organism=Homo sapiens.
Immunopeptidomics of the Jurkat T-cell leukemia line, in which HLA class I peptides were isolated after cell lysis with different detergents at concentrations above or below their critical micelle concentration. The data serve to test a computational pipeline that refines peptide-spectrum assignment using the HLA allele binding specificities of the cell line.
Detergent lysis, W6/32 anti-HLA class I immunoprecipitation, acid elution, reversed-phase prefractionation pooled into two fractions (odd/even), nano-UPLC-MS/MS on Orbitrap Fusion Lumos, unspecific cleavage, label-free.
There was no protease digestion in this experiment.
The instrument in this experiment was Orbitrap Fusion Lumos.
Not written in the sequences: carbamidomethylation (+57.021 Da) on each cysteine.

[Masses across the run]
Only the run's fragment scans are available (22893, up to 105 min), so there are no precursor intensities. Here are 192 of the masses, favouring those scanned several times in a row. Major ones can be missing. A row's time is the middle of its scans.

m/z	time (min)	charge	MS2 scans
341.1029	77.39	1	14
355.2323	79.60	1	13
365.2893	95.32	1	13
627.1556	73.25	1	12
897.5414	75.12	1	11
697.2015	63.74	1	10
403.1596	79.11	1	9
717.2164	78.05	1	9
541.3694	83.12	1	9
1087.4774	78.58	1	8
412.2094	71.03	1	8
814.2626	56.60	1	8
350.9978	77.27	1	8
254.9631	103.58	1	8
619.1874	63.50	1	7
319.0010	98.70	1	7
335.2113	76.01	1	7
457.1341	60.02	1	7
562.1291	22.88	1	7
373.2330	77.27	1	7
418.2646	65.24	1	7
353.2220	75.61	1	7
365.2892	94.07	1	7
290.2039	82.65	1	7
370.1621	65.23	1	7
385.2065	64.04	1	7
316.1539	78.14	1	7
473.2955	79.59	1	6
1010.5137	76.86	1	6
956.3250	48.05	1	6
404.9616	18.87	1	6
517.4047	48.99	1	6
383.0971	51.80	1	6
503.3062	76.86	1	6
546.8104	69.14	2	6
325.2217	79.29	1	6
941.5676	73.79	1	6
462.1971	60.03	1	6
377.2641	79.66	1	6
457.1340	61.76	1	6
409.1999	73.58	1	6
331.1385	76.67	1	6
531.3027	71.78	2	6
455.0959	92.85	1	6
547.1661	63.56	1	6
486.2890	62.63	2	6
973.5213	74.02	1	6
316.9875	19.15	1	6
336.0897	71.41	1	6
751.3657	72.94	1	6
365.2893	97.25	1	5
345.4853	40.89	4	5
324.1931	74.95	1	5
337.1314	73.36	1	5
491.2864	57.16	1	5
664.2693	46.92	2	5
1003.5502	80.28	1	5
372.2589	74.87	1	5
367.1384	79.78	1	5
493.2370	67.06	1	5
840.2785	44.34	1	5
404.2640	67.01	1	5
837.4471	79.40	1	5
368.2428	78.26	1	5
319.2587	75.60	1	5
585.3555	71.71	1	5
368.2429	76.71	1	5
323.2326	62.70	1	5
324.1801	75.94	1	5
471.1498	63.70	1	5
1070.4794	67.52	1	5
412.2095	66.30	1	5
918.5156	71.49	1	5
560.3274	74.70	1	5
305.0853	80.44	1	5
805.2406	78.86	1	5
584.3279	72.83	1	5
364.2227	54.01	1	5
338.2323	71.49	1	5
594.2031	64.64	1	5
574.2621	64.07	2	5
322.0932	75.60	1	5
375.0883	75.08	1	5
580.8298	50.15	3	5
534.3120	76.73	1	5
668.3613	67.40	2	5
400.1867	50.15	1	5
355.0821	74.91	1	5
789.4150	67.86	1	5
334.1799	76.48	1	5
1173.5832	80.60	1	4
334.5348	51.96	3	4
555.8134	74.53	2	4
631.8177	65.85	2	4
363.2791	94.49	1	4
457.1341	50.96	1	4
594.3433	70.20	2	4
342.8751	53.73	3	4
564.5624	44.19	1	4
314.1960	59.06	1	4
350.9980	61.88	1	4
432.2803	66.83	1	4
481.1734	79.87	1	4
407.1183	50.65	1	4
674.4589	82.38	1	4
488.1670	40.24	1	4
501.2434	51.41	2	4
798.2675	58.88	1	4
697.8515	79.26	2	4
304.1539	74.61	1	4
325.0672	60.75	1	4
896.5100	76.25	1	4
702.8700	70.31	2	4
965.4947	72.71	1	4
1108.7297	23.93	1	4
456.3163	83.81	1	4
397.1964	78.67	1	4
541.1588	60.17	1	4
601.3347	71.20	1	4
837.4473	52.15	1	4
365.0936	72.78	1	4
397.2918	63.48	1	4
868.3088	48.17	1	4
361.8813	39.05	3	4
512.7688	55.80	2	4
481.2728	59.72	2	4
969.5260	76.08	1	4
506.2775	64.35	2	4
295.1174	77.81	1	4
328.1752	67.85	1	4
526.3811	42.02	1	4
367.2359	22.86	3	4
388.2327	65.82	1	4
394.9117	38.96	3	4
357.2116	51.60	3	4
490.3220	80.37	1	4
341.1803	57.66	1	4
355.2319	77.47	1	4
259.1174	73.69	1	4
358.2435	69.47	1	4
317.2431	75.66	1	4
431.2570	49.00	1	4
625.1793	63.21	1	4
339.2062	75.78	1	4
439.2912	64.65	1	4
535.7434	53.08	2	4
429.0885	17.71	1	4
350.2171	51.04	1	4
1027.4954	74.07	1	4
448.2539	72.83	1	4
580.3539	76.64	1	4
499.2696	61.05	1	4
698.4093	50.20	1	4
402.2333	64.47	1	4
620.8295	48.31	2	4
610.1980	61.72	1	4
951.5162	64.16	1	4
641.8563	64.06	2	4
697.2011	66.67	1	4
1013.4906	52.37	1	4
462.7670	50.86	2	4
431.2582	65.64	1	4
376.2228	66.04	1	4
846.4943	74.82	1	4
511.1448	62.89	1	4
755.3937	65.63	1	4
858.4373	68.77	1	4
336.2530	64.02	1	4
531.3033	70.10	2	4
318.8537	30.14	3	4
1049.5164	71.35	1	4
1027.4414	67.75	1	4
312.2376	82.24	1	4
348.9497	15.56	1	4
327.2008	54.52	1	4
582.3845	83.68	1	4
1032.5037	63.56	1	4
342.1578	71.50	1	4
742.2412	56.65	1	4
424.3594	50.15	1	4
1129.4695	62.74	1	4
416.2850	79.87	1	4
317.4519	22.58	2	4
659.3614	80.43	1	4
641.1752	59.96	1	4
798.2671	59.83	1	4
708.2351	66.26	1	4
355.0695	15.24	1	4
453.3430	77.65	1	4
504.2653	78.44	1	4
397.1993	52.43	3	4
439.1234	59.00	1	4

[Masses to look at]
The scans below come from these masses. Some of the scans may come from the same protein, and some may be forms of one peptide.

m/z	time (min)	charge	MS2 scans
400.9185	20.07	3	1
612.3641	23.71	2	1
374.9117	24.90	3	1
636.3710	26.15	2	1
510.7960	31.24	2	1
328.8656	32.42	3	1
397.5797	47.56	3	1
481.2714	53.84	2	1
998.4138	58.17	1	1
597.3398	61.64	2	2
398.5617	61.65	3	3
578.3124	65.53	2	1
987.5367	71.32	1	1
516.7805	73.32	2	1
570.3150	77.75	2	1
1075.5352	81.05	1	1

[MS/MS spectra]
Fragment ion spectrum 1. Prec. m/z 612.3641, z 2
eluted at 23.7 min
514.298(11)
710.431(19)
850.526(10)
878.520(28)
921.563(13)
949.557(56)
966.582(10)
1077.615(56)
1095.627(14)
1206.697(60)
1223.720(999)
Peak labels: 514.298 y5 | 710.431 b6 | 878.520 b8 | 949.557 b9 | 1077.615 b10 | 850.526 a8 | 921.563 a9 | 1223.720 precursor
Match: RLKPTNPAAQK - very likely
Protein: Nuclear pore complex protein Nup98-Nup96 (NUP98, P52948)

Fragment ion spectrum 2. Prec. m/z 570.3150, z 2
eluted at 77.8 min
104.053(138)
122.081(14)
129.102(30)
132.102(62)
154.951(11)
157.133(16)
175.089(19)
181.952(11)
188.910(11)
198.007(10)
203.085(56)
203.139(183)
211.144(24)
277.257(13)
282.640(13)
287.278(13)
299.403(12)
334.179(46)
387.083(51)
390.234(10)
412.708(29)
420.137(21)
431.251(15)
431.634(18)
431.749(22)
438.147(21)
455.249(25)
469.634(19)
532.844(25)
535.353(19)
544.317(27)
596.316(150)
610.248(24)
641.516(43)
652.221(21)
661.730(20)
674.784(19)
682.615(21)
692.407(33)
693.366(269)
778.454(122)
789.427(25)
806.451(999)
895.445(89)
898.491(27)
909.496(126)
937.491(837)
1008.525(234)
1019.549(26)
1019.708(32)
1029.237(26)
Peak labels: 132.102 y1 | 203.139 y2 | 334.179 y3 | 544.317 y5 | 596.316 b5 | 693.366 b6 | 806.451 b7 | 937.491 b8 | 1008.525 b9 | 789.427 b7-NH3 | 778.454 a7 | 909.496 a8 | 175.089 internal MA-CO | 203.085 internal MA | 211.144 internal LP | 692.407 internal PRDLPL | 104.053 imm. M
Match: NPRDLPLMAL - near certain
Protein: Thymidylate synthase (TYMS, P04818)

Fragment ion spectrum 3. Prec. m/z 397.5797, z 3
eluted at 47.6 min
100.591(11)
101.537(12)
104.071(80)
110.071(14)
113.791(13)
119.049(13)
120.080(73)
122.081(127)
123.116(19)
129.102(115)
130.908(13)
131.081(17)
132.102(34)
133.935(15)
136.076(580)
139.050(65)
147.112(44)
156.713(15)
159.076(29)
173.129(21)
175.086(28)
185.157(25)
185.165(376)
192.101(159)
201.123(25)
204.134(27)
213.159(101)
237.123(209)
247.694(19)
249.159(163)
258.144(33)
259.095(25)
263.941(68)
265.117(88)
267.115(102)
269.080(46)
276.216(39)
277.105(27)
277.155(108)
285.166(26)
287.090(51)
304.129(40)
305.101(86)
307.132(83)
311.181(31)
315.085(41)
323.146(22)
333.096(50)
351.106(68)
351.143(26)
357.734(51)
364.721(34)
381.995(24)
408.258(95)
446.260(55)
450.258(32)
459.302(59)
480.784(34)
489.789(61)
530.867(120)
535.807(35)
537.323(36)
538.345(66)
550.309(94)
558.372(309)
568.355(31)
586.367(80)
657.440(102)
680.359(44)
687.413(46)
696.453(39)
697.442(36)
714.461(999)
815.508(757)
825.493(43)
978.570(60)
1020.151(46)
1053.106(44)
Peak labels: 147.112 y1 | 204.134 y2 | 459.302 y4 | 558.372 y5 | 657.440 y6 | 714.461 y7 | 357.734 y7²⁺ | 815.508 y8 | 408.258 y8²⁺ | 978.570 y9 | 489.789 y9²⁺ | 213.159 b2 | 129.102 y1-H2O | 480.784 y9-H2O²⁺ | 537.323 y10-H2O²⁺ | 185.165 a2 | 131.081 internal TG-CO | 159.076 internal TG | 237.123 internal YT-CO | 249.159 internal LY-CO | 258.144 internal TGV | 265.117 internal YT | 277.155 internal LY | 136.076 imm. Y
Match: VLYTGVVRVGK - near certain
Protein: Anaphase-promoting complex subunit 1 (ANAPC1, Q9H1A4)

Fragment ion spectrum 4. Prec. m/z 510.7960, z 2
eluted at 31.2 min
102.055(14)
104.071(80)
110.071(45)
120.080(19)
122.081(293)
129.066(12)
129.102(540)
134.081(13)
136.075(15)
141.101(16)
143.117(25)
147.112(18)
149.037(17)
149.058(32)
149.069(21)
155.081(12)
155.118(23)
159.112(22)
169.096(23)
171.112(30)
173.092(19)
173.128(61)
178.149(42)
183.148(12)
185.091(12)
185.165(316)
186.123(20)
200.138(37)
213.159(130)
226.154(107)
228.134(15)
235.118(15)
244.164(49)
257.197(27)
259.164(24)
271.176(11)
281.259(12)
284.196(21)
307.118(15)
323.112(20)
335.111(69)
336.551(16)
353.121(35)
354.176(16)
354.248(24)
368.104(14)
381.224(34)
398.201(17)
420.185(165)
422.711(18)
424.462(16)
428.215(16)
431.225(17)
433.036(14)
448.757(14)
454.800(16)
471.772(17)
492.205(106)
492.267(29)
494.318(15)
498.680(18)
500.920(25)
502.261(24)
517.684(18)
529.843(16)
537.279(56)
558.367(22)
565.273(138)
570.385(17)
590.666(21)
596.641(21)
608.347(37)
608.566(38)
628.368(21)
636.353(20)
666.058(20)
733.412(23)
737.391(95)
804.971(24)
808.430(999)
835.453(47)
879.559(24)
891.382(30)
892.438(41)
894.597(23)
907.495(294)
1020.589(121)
Peak labels: 147.112 y1 | 244.164 y2 | 381.224 y3 | 608.347 y5 | 737.391 y6 | 808.430 y7 | 907.495 y8 | 213.159 b2 | 284.196 b3 | 129.102 y1-H2O | 226.154 y2-H2O | 185.165 a2 | 428.215 internal AENL | 102.055 imm. E | 110.071 imm. H
Match: IVAENLHPK - near certain
Protein: Torsin-1B (TOR1B, O14657)

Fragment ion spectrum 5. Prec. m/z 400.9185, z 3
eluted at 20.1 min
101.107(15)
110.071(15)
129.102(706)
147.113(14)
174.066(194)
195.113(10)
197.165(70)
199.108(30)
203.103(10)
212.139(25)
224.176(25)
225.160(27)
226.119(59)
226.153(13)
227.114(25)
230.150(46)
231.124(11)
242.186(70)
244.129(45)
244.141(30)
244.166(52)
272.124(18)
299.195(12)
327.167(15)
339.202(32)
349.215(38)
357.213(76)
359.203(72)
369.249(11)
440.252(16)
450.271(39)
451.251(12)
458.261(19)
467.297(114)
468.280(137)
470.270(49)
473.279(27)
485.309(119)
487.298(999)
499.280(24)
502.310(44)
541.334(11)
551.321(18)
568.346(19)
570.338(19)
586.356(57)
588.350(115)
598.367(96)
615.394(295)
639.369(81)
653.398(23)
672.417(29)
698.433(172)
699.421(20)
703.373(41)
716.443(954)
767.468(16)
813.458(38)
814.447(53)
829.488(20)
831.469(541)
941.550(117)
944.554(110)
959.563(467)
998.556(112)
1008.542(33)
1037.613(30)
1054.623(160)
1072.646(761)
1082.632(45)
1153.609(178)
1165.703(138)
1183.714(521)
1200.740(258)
Peak labels: 147.113 y1 | 244.166 y2 | 487.298 y4 | 615.394 y5 | 716.443 y6 | 831.469 y7 | 959.563 y8 | 1072.646 y9 | 242.186 b2 | 485.309 b4 | 586.356 b5 | 129.102 y1-H2O | 226.153 y2-H2O | 470.270 y4-NH3 | 598.367 y5-NH3 | 299.195 y5-H2O²⁺ | 698.433 y6-H2O | 699.421 y6-NH3 | 813.458 y7-H2O | 814.447 y7-NH3 | 941.550 y8-H2O | 224.176 b2-H2O | 225.160 b2-NH3 | 467.297 b4-H2O | 468.280 b4-NH3 | 568.346 b5-H2O | 349.215 b6-NH3²⁺ | 1037.613 b9-NH3 | 101.107 a1 | 1200.740 precursor | 212.139 internal TK-H2O | 230.150 internal TK | 244.129 internal KD | 244.141 internal SR | 357.213 internal LKD | 458.261 internal LKDT
Match: KLKDTKSRPK - near certain
Protein: ATP-dependent RNA helicase DDX24 (DDX24, Q9GZR7)

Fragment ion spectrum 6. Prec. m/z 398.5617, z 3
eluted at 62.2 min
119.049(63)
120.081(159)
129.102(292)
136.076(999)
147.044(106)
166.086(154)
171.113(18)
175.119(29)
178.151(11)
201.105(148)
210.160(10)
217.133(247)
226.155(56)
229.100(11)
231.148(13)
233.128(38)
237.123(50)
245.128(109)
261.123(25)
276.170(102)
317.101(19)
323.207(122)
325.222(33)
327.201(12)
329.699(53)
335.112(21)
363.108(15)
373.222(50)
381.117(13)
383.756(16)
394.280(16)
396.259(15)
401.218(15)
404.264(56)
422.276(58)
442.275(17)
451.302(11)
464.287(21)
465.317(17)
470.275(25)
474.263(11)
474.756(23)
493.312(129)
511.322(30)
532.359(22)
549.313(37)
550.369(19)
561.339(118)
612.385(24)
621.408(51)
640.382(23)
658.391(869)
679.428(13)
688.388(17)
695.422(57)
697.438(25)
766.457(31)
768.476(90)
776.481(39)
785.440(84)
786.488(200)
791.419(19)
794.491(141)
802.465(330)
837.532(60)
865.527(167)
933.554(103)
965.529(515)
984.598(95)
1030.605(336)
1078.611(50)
Peak labels: 166.086 y1 | 237.123 y2 | 464.287 y4 | 561.339 y5 | 658.391 y6 | 329.699 y6²⁺ | 786.488 y7 | 933.554 y8 | 1030.605 y9 | 261.123 b2 | 470.275 b8-H2O²⁺ | 233.128 a2 | 171.113 internal VA | 217.133 internal PF-CO | 226.155 internal KP | 245.128 internal PF | 276.170 internal FK | 323.207 internal KPP | 325.222 internal PKV | 373.222 internal PFK | 396.259 internal PKVA | 422.276 internal PPKV | 451.302 internal KPPK | 493.312 internal PPKVA | 695.422 internal PFKPPK | 120.081 imm. F | 136.076 imm. Y
Match: YPFKPPKVAF - near certain
Protein: Ubiquitin-conjugating enzyme E2 D3 (UBE2D3, P61077) (or a close relative)

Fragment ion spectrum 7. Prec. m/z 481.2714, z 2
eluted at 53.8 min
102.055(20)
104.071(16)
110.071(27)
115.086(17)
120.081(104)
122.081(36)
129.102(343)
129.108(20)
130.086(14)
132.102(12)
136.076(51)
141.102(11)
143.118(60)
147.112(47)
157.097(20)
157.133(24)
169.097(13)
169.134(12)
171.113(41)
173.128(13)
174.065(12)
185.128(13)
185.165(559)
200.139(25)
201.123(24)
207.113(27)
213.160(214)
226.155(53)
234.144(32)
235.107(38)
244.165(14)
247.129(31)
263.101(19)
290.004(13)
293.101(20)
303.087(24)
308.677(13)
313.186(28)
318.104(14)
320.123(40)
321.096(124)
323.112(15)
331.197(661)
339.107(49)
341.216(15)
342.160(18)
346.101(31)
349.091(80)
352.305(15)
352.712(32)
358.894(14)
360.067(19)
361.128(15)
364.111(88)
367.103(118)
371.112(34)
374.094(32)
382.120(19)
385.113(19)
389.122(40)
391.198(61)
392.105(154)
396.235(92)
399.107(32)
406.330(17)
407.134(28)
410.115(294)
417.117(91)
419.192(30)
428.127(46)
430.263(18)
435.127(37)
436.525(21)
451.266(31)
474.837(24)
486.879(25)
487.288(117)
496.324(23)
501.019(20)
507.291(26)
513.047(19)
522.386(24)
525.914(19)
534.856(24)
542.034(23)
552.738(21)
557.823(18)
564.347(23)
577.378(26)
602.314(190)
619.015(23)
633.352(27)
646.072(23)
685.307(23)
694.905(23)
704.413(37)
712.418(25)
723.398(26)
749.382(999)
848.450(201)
Peak labels: 147.112 y1 | 234.144 y2 | 331.197 y3 | 430.263 y4 | 487.288 y5 | 602.314 y6 | 749.382 y7 | 848.450 y8 | 213.160 b2 | 129.102 y1-H2O | 130.086 y1-NH3 | 313.186 y3-H2O | 185.165 a2 | 157.097 internal GV | 235.107 internal FD-CO | 263.101 internal FD | 320.123 internal FDG | 419.192 internal VFDG | 120.081 imm. F
Match: IVFDGVPSK - near certain
Protein: ATP-binding cassette sub-family E member 1 (ABCE1, P61221)

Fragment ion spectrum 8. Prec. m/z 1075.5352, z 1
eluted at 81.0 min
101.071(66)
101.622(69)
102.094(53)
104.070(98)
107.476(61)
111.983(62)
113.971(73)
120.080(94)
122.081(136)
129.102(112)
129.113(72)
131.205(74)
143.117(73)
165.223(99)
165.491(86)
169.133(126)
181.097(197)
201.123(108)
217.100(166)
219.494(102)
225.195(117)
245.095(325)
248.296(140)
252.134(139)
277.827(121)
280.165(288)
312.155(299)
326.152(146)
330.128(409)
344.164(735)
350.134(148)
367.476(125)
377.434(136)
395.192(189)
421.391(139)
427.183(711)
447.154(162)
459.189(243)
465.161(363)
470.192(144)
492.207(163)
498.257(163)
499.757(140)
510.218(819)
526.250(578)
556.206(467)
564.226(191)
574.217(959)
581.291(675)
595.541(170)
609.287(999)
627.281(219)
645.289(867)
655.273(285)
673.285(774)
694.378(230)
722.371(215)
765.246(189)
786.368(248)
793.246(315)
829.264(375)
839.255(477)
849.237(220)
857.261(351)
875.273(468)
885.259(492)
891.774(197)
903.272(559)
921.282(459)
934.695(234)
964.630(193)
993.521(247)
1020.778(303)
Peak labels: 245.095 b2 | 344.164 b3 | 459.189 b4 | 574.217 b5 | 673.285 b6 | 786.368 b7 | 181.097 b2-CH4SO | 280.165 b3-CH4SO | 395.192 b4-CH4SO | 510.218 b5-CH4SO | 556.206 b5-H2O | 609.287 b6-CH4SO | 655.273 b6-H2O | 722.371 b7-CH4SO | 217.100 a2 | 645.289 a6 | 312.155 internal PVD | 330.128 internal VDD | 427.183 internal PVDD | 526.250 internal PVDDV
Match: M(ox)PVDDVIGTL - near certain
Protein: Magnesium transporter NIPA2 (NIPA2, Q8N8Q9)

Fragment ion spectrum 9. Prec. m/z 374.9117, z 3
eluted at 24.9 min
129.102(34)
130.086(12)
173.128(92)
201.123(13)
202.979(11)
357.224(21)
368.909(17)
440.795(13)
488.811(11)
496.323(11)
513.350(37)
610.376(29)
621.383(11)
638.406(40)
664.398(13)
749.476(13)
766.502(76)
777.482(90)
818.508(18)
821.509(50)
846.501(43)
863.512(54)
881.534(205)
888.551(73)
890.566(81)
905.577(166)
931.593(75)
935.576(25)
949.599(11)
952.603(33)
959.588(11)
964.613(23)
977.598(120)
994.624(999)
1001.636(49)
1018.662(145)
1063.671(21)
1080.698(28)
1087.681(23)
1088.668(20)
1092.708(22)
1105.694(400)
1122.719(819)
Peak labels: 513.350 y4 | 766.502 y6 | 201.123 b2 | 357.224 b3 | 610.376 b5 | 488.811 b8²⁺ | 129.102 y1-H2O | 130.086 y1-NH3 | 496.323 y4-NH3 | 749.476 y6-NH3 | 905.577 y7-NH3 | 1018.662 y8-NH3 | 846.501 b7-NH3 | 959.588 b8-NH3 | 173.128 a2 | 368.909 precursor-H2O³⁺ | 1122.719 precursor
Match: SLRPRPRLK - near certain
Protein: Zinc finger protein 212 (ZNF212, Q9UDV6)

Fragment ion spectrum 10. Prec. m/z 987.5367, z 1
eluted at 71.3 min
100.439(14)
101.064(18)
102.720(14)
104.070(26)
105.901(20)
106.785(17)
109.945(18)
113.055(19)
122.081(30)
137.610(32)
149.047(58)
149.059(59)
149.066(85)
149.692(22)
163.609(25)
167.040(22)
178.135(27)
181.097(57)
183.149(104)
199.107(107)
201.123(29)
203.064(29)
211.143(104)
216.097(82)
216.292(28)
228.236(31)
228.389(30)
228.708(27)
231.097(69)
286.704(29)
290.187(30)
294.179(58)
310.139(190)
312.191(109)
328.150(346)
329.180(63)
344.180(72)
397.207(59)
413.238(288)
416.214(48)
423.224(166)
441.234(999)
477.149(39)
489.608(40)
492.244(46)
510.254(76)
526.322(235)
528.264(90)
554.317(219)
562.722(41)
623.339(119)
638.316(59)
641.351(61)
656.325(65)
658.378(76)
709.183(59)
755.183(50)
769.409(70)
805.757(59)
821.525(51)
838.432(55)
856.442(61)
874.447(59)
Peak labels: 874.447 y8 | 211.143 b2 | 312.191 b3 | 441.234 b4 | 554.317 b5 | 641.351 b6 | 769.409 b7 | 856.442 b8 | 201.123 y2-H2O | 329.180 y3-H2O | 416.214 y4-H2O | 423.224 b4-H2O | 623.339 b6-H2O | 838.432 b8-H2O | 183.149 a2 | 413.238 a4 | 526.322 a5 | 181.097 internal PT-H2O | 199.107 internal PT | 216.097 internal SQ | 231.097 internal TE | 310.139 internal PTE-H2O | 328.150 internal PTE | 344.180 internal TEI | 528.264 internal PTEIS | 656.325 internal PTEISQ
Match: LPTEISQSL - near certain
Protein: Piezo-type mechanosensitive ion channel component 1 (PIEZO1, Q92508)

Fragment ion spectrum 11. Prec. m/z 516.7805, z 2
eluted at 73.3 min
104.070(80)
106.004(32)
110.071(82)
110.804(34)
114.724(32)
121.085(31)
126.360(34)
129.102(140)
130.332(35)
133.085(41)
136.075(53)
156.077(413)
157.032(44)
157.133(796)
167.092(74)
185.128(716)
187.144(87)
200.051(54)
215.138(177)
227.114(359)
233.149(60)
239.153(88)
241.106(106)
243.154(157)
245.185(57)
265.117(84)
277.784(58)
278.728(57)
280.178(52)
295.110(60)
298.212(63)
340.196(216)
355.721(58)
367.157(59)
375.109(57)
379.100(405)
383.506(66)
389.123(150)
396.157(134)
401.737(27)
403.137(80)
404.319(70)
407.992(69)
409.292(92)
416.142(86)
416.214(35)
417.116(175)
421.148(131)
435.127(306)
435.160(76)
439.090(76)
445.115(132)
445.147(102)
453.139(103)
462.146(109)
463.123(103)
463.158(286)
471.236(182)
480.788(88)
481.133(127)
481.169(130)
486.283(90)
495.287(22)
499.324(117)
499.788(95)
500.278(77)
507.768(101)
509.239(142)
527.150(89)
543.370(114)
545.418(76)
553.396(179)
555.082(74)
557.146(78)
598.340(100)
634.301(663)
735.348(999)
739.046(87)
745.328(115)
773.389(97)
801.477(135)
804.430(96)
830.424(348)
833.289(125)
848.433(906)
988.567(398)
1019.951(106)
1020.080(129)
Peak labels: 156.077 y1 | 227.114 y2 | 340.196 y3 | 471.236 y4 | 634.301 y5 | 735.348 y6 | 848.433 y7 | 185.128 b2 | 298.212 b3 | 830.424 y7-H2O | 157.133 a2 | 187.144 internal LT-CO | 215.138 internal LT | 265.117 internal TY | 295.110 internal YM | 396.157 internal TYM | 509.239 internal LTYM | 110.071 imm. H | 136.075 imm. Y
Match: ALLTYMIAH - near certain
Protein: Thymidylate synthase (TYMS, P04818)

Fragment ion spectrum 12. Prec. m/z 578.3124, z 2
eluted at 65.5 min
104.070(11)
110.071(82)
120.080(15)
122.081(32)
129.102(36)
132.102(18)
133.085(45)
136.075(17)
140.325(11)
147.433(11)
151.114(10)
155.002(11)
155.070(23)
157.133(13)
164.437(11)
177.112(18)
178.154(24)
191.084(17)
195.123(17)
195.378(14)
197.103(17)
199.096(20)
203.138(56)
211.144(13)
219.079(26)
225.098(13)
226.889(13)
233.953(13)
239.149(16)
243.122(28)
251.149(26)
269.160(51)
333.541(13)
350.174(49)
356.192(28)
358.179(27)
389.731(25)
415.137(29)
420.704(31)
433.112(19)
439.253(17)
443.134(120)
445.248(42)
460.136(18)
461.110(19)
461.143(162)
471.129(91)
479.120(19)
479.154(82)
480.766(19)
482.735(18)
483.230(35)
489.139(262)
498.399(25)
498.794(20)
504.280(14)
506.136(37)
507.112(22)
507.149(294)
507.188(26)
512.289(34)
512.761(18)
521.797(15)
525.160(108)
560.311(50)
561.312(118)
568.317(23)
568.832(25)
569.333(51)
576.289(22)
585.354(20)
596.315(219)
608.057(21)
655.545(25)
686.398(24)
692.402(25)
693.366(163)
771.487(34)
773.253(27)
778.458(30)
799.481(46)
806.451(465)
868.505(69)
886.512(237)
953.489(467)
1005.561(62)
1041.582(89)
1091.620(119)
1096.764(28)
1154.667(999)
Relative to scan 2, the neutral mass is about 15.99 Da heavier. The peaks in common include that scan's b5, b6, b7, y1 and y2. Shifted by that mass: scan 2's b8 to 953.489, y3 to 350.174, y5 to 560.311.
Peak labels: 132.102 y1 | 203.138 y2 | 350.174 y3 | 560.311 y5 | 1041.582 y9 | 483.230 b4 | 596.315 b5 | 693.366 b6 | 806.451 b7 | 953.489 b8 | 512.761 b9²⁺ | 445.248 y4-H2O | 512.289 y9-H2O²⁺ | 568.317 a5 | 778.458 a7 | 358.179 internal PLM(ox) | 439.253 internal DLPL
Match: NPRDLPLM(ox)AL - near certain
Protein: Thymidylate synthase (TYMS, P04818)

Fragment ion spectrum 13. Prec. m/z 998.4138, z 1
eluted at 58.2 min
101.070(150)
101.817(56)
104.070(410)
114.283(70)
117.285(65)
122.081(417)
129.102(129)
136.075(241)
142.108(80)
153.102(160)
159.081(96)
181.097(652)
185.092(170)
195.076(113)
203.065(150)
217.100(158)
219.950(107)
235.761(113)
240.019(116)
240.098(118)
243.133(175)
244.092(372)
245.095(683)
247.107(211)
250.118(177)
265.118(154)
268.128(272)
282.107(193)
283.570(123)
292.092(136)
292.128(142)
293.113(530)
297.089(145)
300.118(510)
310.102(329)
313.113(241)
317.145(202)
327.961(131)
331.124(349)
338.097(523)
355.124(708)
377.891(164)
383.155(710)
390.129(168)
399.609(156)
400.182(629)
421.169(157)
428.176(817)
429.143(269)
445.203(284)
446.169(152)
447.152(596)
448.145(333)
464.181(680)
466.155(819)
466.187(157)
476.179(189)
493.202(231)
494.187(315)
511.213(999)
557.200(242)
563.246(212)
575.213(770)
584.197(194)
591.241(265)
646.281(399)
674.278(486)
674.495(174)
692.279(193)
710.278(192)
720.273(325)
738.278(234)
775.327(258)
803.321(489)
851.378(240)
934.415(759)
Peak labels: 851.378 y7 | 245.095 b2 | 447.152 b4 | 575.213 b5 | 738.278 b6 | 243.133 y2-H2O | 181.097 b2-CH4SO | 268.128 b3-CH4SO | 383.155 b4-CH4SO | 429.143 b4-H2O | 511.213 b5-CH4SO | 557.200 b5-H2O | 674.278 b6-CH4SO | 803.321 b7-CH4SO | 217.100 a2 | 710.278 a6 | 934.415 precursor-CH4SO | 101.070 imm. Q | 136.075 imm. Y
Match: M(ox)PSDQYEL - near certain
Protein: Nuclear pore membrane glycoprotein 210 (NUP210, Q8TEM1)

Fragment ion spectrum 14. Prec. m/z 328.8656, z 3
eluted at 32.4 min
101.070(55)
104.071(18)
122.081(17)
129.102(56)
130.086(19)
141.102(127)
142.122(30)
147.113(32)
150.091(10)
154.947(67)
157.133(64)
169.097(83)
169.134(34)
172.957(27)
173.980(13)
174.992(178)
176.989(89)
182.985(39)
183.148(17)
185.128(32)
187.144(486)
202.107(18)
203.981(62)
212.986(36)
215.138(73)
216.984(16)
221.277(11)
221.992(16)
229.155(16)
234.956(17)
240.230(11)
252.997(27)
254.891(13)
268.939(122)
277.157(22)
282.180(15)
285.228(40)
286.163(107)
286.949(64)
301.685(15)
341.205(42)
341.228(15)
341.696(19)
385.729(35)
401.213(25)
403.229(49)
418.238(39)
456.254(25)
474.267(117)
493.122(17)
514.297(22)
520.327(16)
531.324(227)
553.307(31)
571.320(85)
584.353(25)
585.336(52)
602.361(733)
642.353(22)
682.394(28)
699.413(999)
Peak labels: 147.113 y1 | 418.238 y3 | 531.324 y4 | 602.361 y5 | 301.685 y5²⁺ | 699.413 y6 | 385.729 y7²⁺ | 215.138 b2 | 129.102 y1-H2O | 130.086 y1-NH3 | 401.213 y3-NH3 | 514.297 y4-NH3 | 584.353 y5-H2O | 585.336 y5-NH3 | 341.205 y6-H2O²⁺ | 341.696 y6-NH3²⁺ | 187.144 a2 | 141.102 internal AP-CO | 157.133 internal LA-CO | 169.097 internal AP | 185.128 internal LA | 282.180 internal LAP | 341.228 internal AIR | 456.254 internal AIRD | 553.307 internal PAIRD
Match: TLAPAIRDK - near certain
Protein: ATP-dependent RNA helicase DDX24 (DDX24, Q9GZR7)

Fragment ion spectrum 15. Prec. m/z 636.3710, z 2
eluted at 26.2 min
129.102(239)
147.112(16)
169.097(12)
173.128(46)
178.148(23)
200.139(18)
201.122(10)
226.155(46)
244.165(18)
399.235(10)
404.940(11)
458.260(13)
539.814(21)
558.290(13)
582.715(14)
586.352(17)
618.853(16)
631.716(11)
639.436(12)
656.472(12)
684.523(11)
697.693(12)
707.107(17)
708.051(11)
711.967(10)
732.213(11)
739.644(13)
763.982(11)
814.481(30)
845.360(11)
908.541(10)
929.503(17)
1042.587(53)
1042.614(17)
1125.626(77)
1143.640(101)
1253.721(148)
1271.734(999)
Peak labels: 147.112 y1 | 558.290 y4 | 814.481 y6 | 929.503 y7 | 1042.587 y8 | 1143.640 y9 | 458.260 b4 | 586.352 b5 | 1125.626 b9 | 129.102 y1-H2O | 399.235 y6-NH3²⁺ | 1271.734 precursor
Match: KTIDKKTFYK - near certain
Protein: Transcription initiation factor TFIID subunit 7 (TAF7, Q15545)

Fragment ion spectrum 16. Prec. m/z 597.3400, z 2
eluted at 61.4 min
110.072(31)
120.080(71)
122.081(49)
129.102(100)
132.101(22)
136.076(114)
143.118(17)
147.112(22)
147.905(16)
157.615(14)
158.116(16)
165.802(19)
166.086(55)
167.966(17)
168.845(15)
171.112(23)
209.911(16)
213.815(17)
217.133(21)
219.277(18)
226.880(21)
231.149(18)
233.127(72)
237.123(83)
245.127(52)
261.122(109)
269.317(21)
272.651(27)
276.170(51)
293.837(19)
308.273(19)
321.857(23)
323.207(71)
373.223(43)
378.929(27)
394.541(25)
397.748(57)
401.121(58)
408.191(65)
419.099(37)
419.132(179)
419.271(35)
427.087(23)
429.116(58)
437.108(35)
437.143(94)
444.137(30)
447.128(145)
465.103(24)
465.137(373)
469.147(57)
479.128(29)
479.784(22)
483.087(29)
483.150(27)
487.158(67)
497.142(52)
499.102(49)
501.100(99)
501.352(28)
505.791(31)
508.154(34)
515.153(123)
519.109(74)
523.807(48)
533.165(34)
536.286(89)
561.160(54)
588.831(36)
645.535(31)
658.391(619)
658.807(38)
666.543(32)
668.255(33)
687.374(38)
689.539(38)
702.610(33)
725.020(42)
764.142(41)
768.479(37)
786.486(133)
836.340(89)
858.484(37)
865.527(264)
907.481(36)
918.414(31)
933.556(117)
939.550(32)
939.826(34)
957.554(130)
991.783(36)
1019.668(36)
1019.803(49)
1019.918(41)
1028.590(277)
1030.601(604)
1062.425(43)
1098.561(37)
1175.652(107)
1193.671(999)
The same neutral mass as scan 6, at another charge. Recurring here: that scan's b2, y1, y2, y6, y7, y8 and y9.
Peak labels: 166.086 y1 | 237.123 y2 | 658.391 y6 | 786.486 y7 | 933.556 y8 | 1030.601 y9 | 261.122 b2 | 408.191 b3 | 536.286 b4 | 858.484 b7 | 957.554 b8 | 1028.590 b9 | 939.550 b8-H2O | 505.791 b9-H2O²⁺ | 233.127 a2 | 1193.671 precursor | 323.207 internal KPP | 373.223 internal PFK | 120.080 imm. F | 136.076 imm. Y
Match: YPFKPPKVAF - near certain
Protein: Ubiquitin-conjugating enzyme E2 D3 (UBE2D3, P61077) (or a close relative)

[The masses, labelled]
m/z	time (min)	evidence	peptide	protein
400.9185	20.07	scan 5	KLKDTKSRPK	DDX24
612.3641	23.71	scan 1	RLKPTNPAAQK	NUP98
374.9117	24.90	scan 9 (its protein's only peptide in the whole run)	SLRPRPRLK	ZNF212 (rests on one peptide)
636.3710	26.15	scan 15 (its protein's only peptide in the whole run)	KTIDKKTFYK	TAF7 (rests on one peptide)
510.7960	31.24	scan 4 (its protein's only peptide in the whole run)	IVAENLHPK	TOR1B (rests on one peptide)
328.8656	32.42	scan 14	TLAPAIRDK	DDX24
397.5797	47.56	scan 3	VLYTGVVRVGK	ANAPC1
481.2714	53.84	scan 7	IVFDGVPSK	ABCE1
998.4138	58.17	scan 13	M(ox)PSDQYEL	NUP210
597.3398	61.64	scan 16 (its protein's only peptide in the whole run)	YPFKPPKVAF	UBE2D3 (or a close relative) (rests on one peptide)
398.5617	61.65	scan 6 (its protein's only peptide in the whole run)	YPFKPPKVAF	UBE2D3 (or a close relative) (rests on one peptide)
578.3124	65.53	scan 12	NPRDLPLM(ox)AL	TYMS
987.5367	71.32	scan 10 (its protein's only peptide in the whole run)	LPTEISQSL	PIEZO1 (rests on one peptide)
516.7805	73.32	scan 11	ALLTYMIAH	TYMS
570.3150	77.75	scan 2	NPRDLPLMAL	TYMS
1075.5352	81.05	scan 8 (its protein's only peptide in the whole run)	M(ox)PVDDVIGTL	NIPA2 (rests on one peptide)

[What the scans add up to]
- Scans 2, 11 and 12: 2 peptides of Thymidylate synthase (TYMS, P04818). These scans cover residues 183-192 and 231-239 of its 313 residues.
- Scans 5 and 14: 2 peptides of ATP-dependent RNA helicase DDX24 (DDX24, Q9GZR7). These scans cover residues 2-11 and 222-230 of its 859 residues.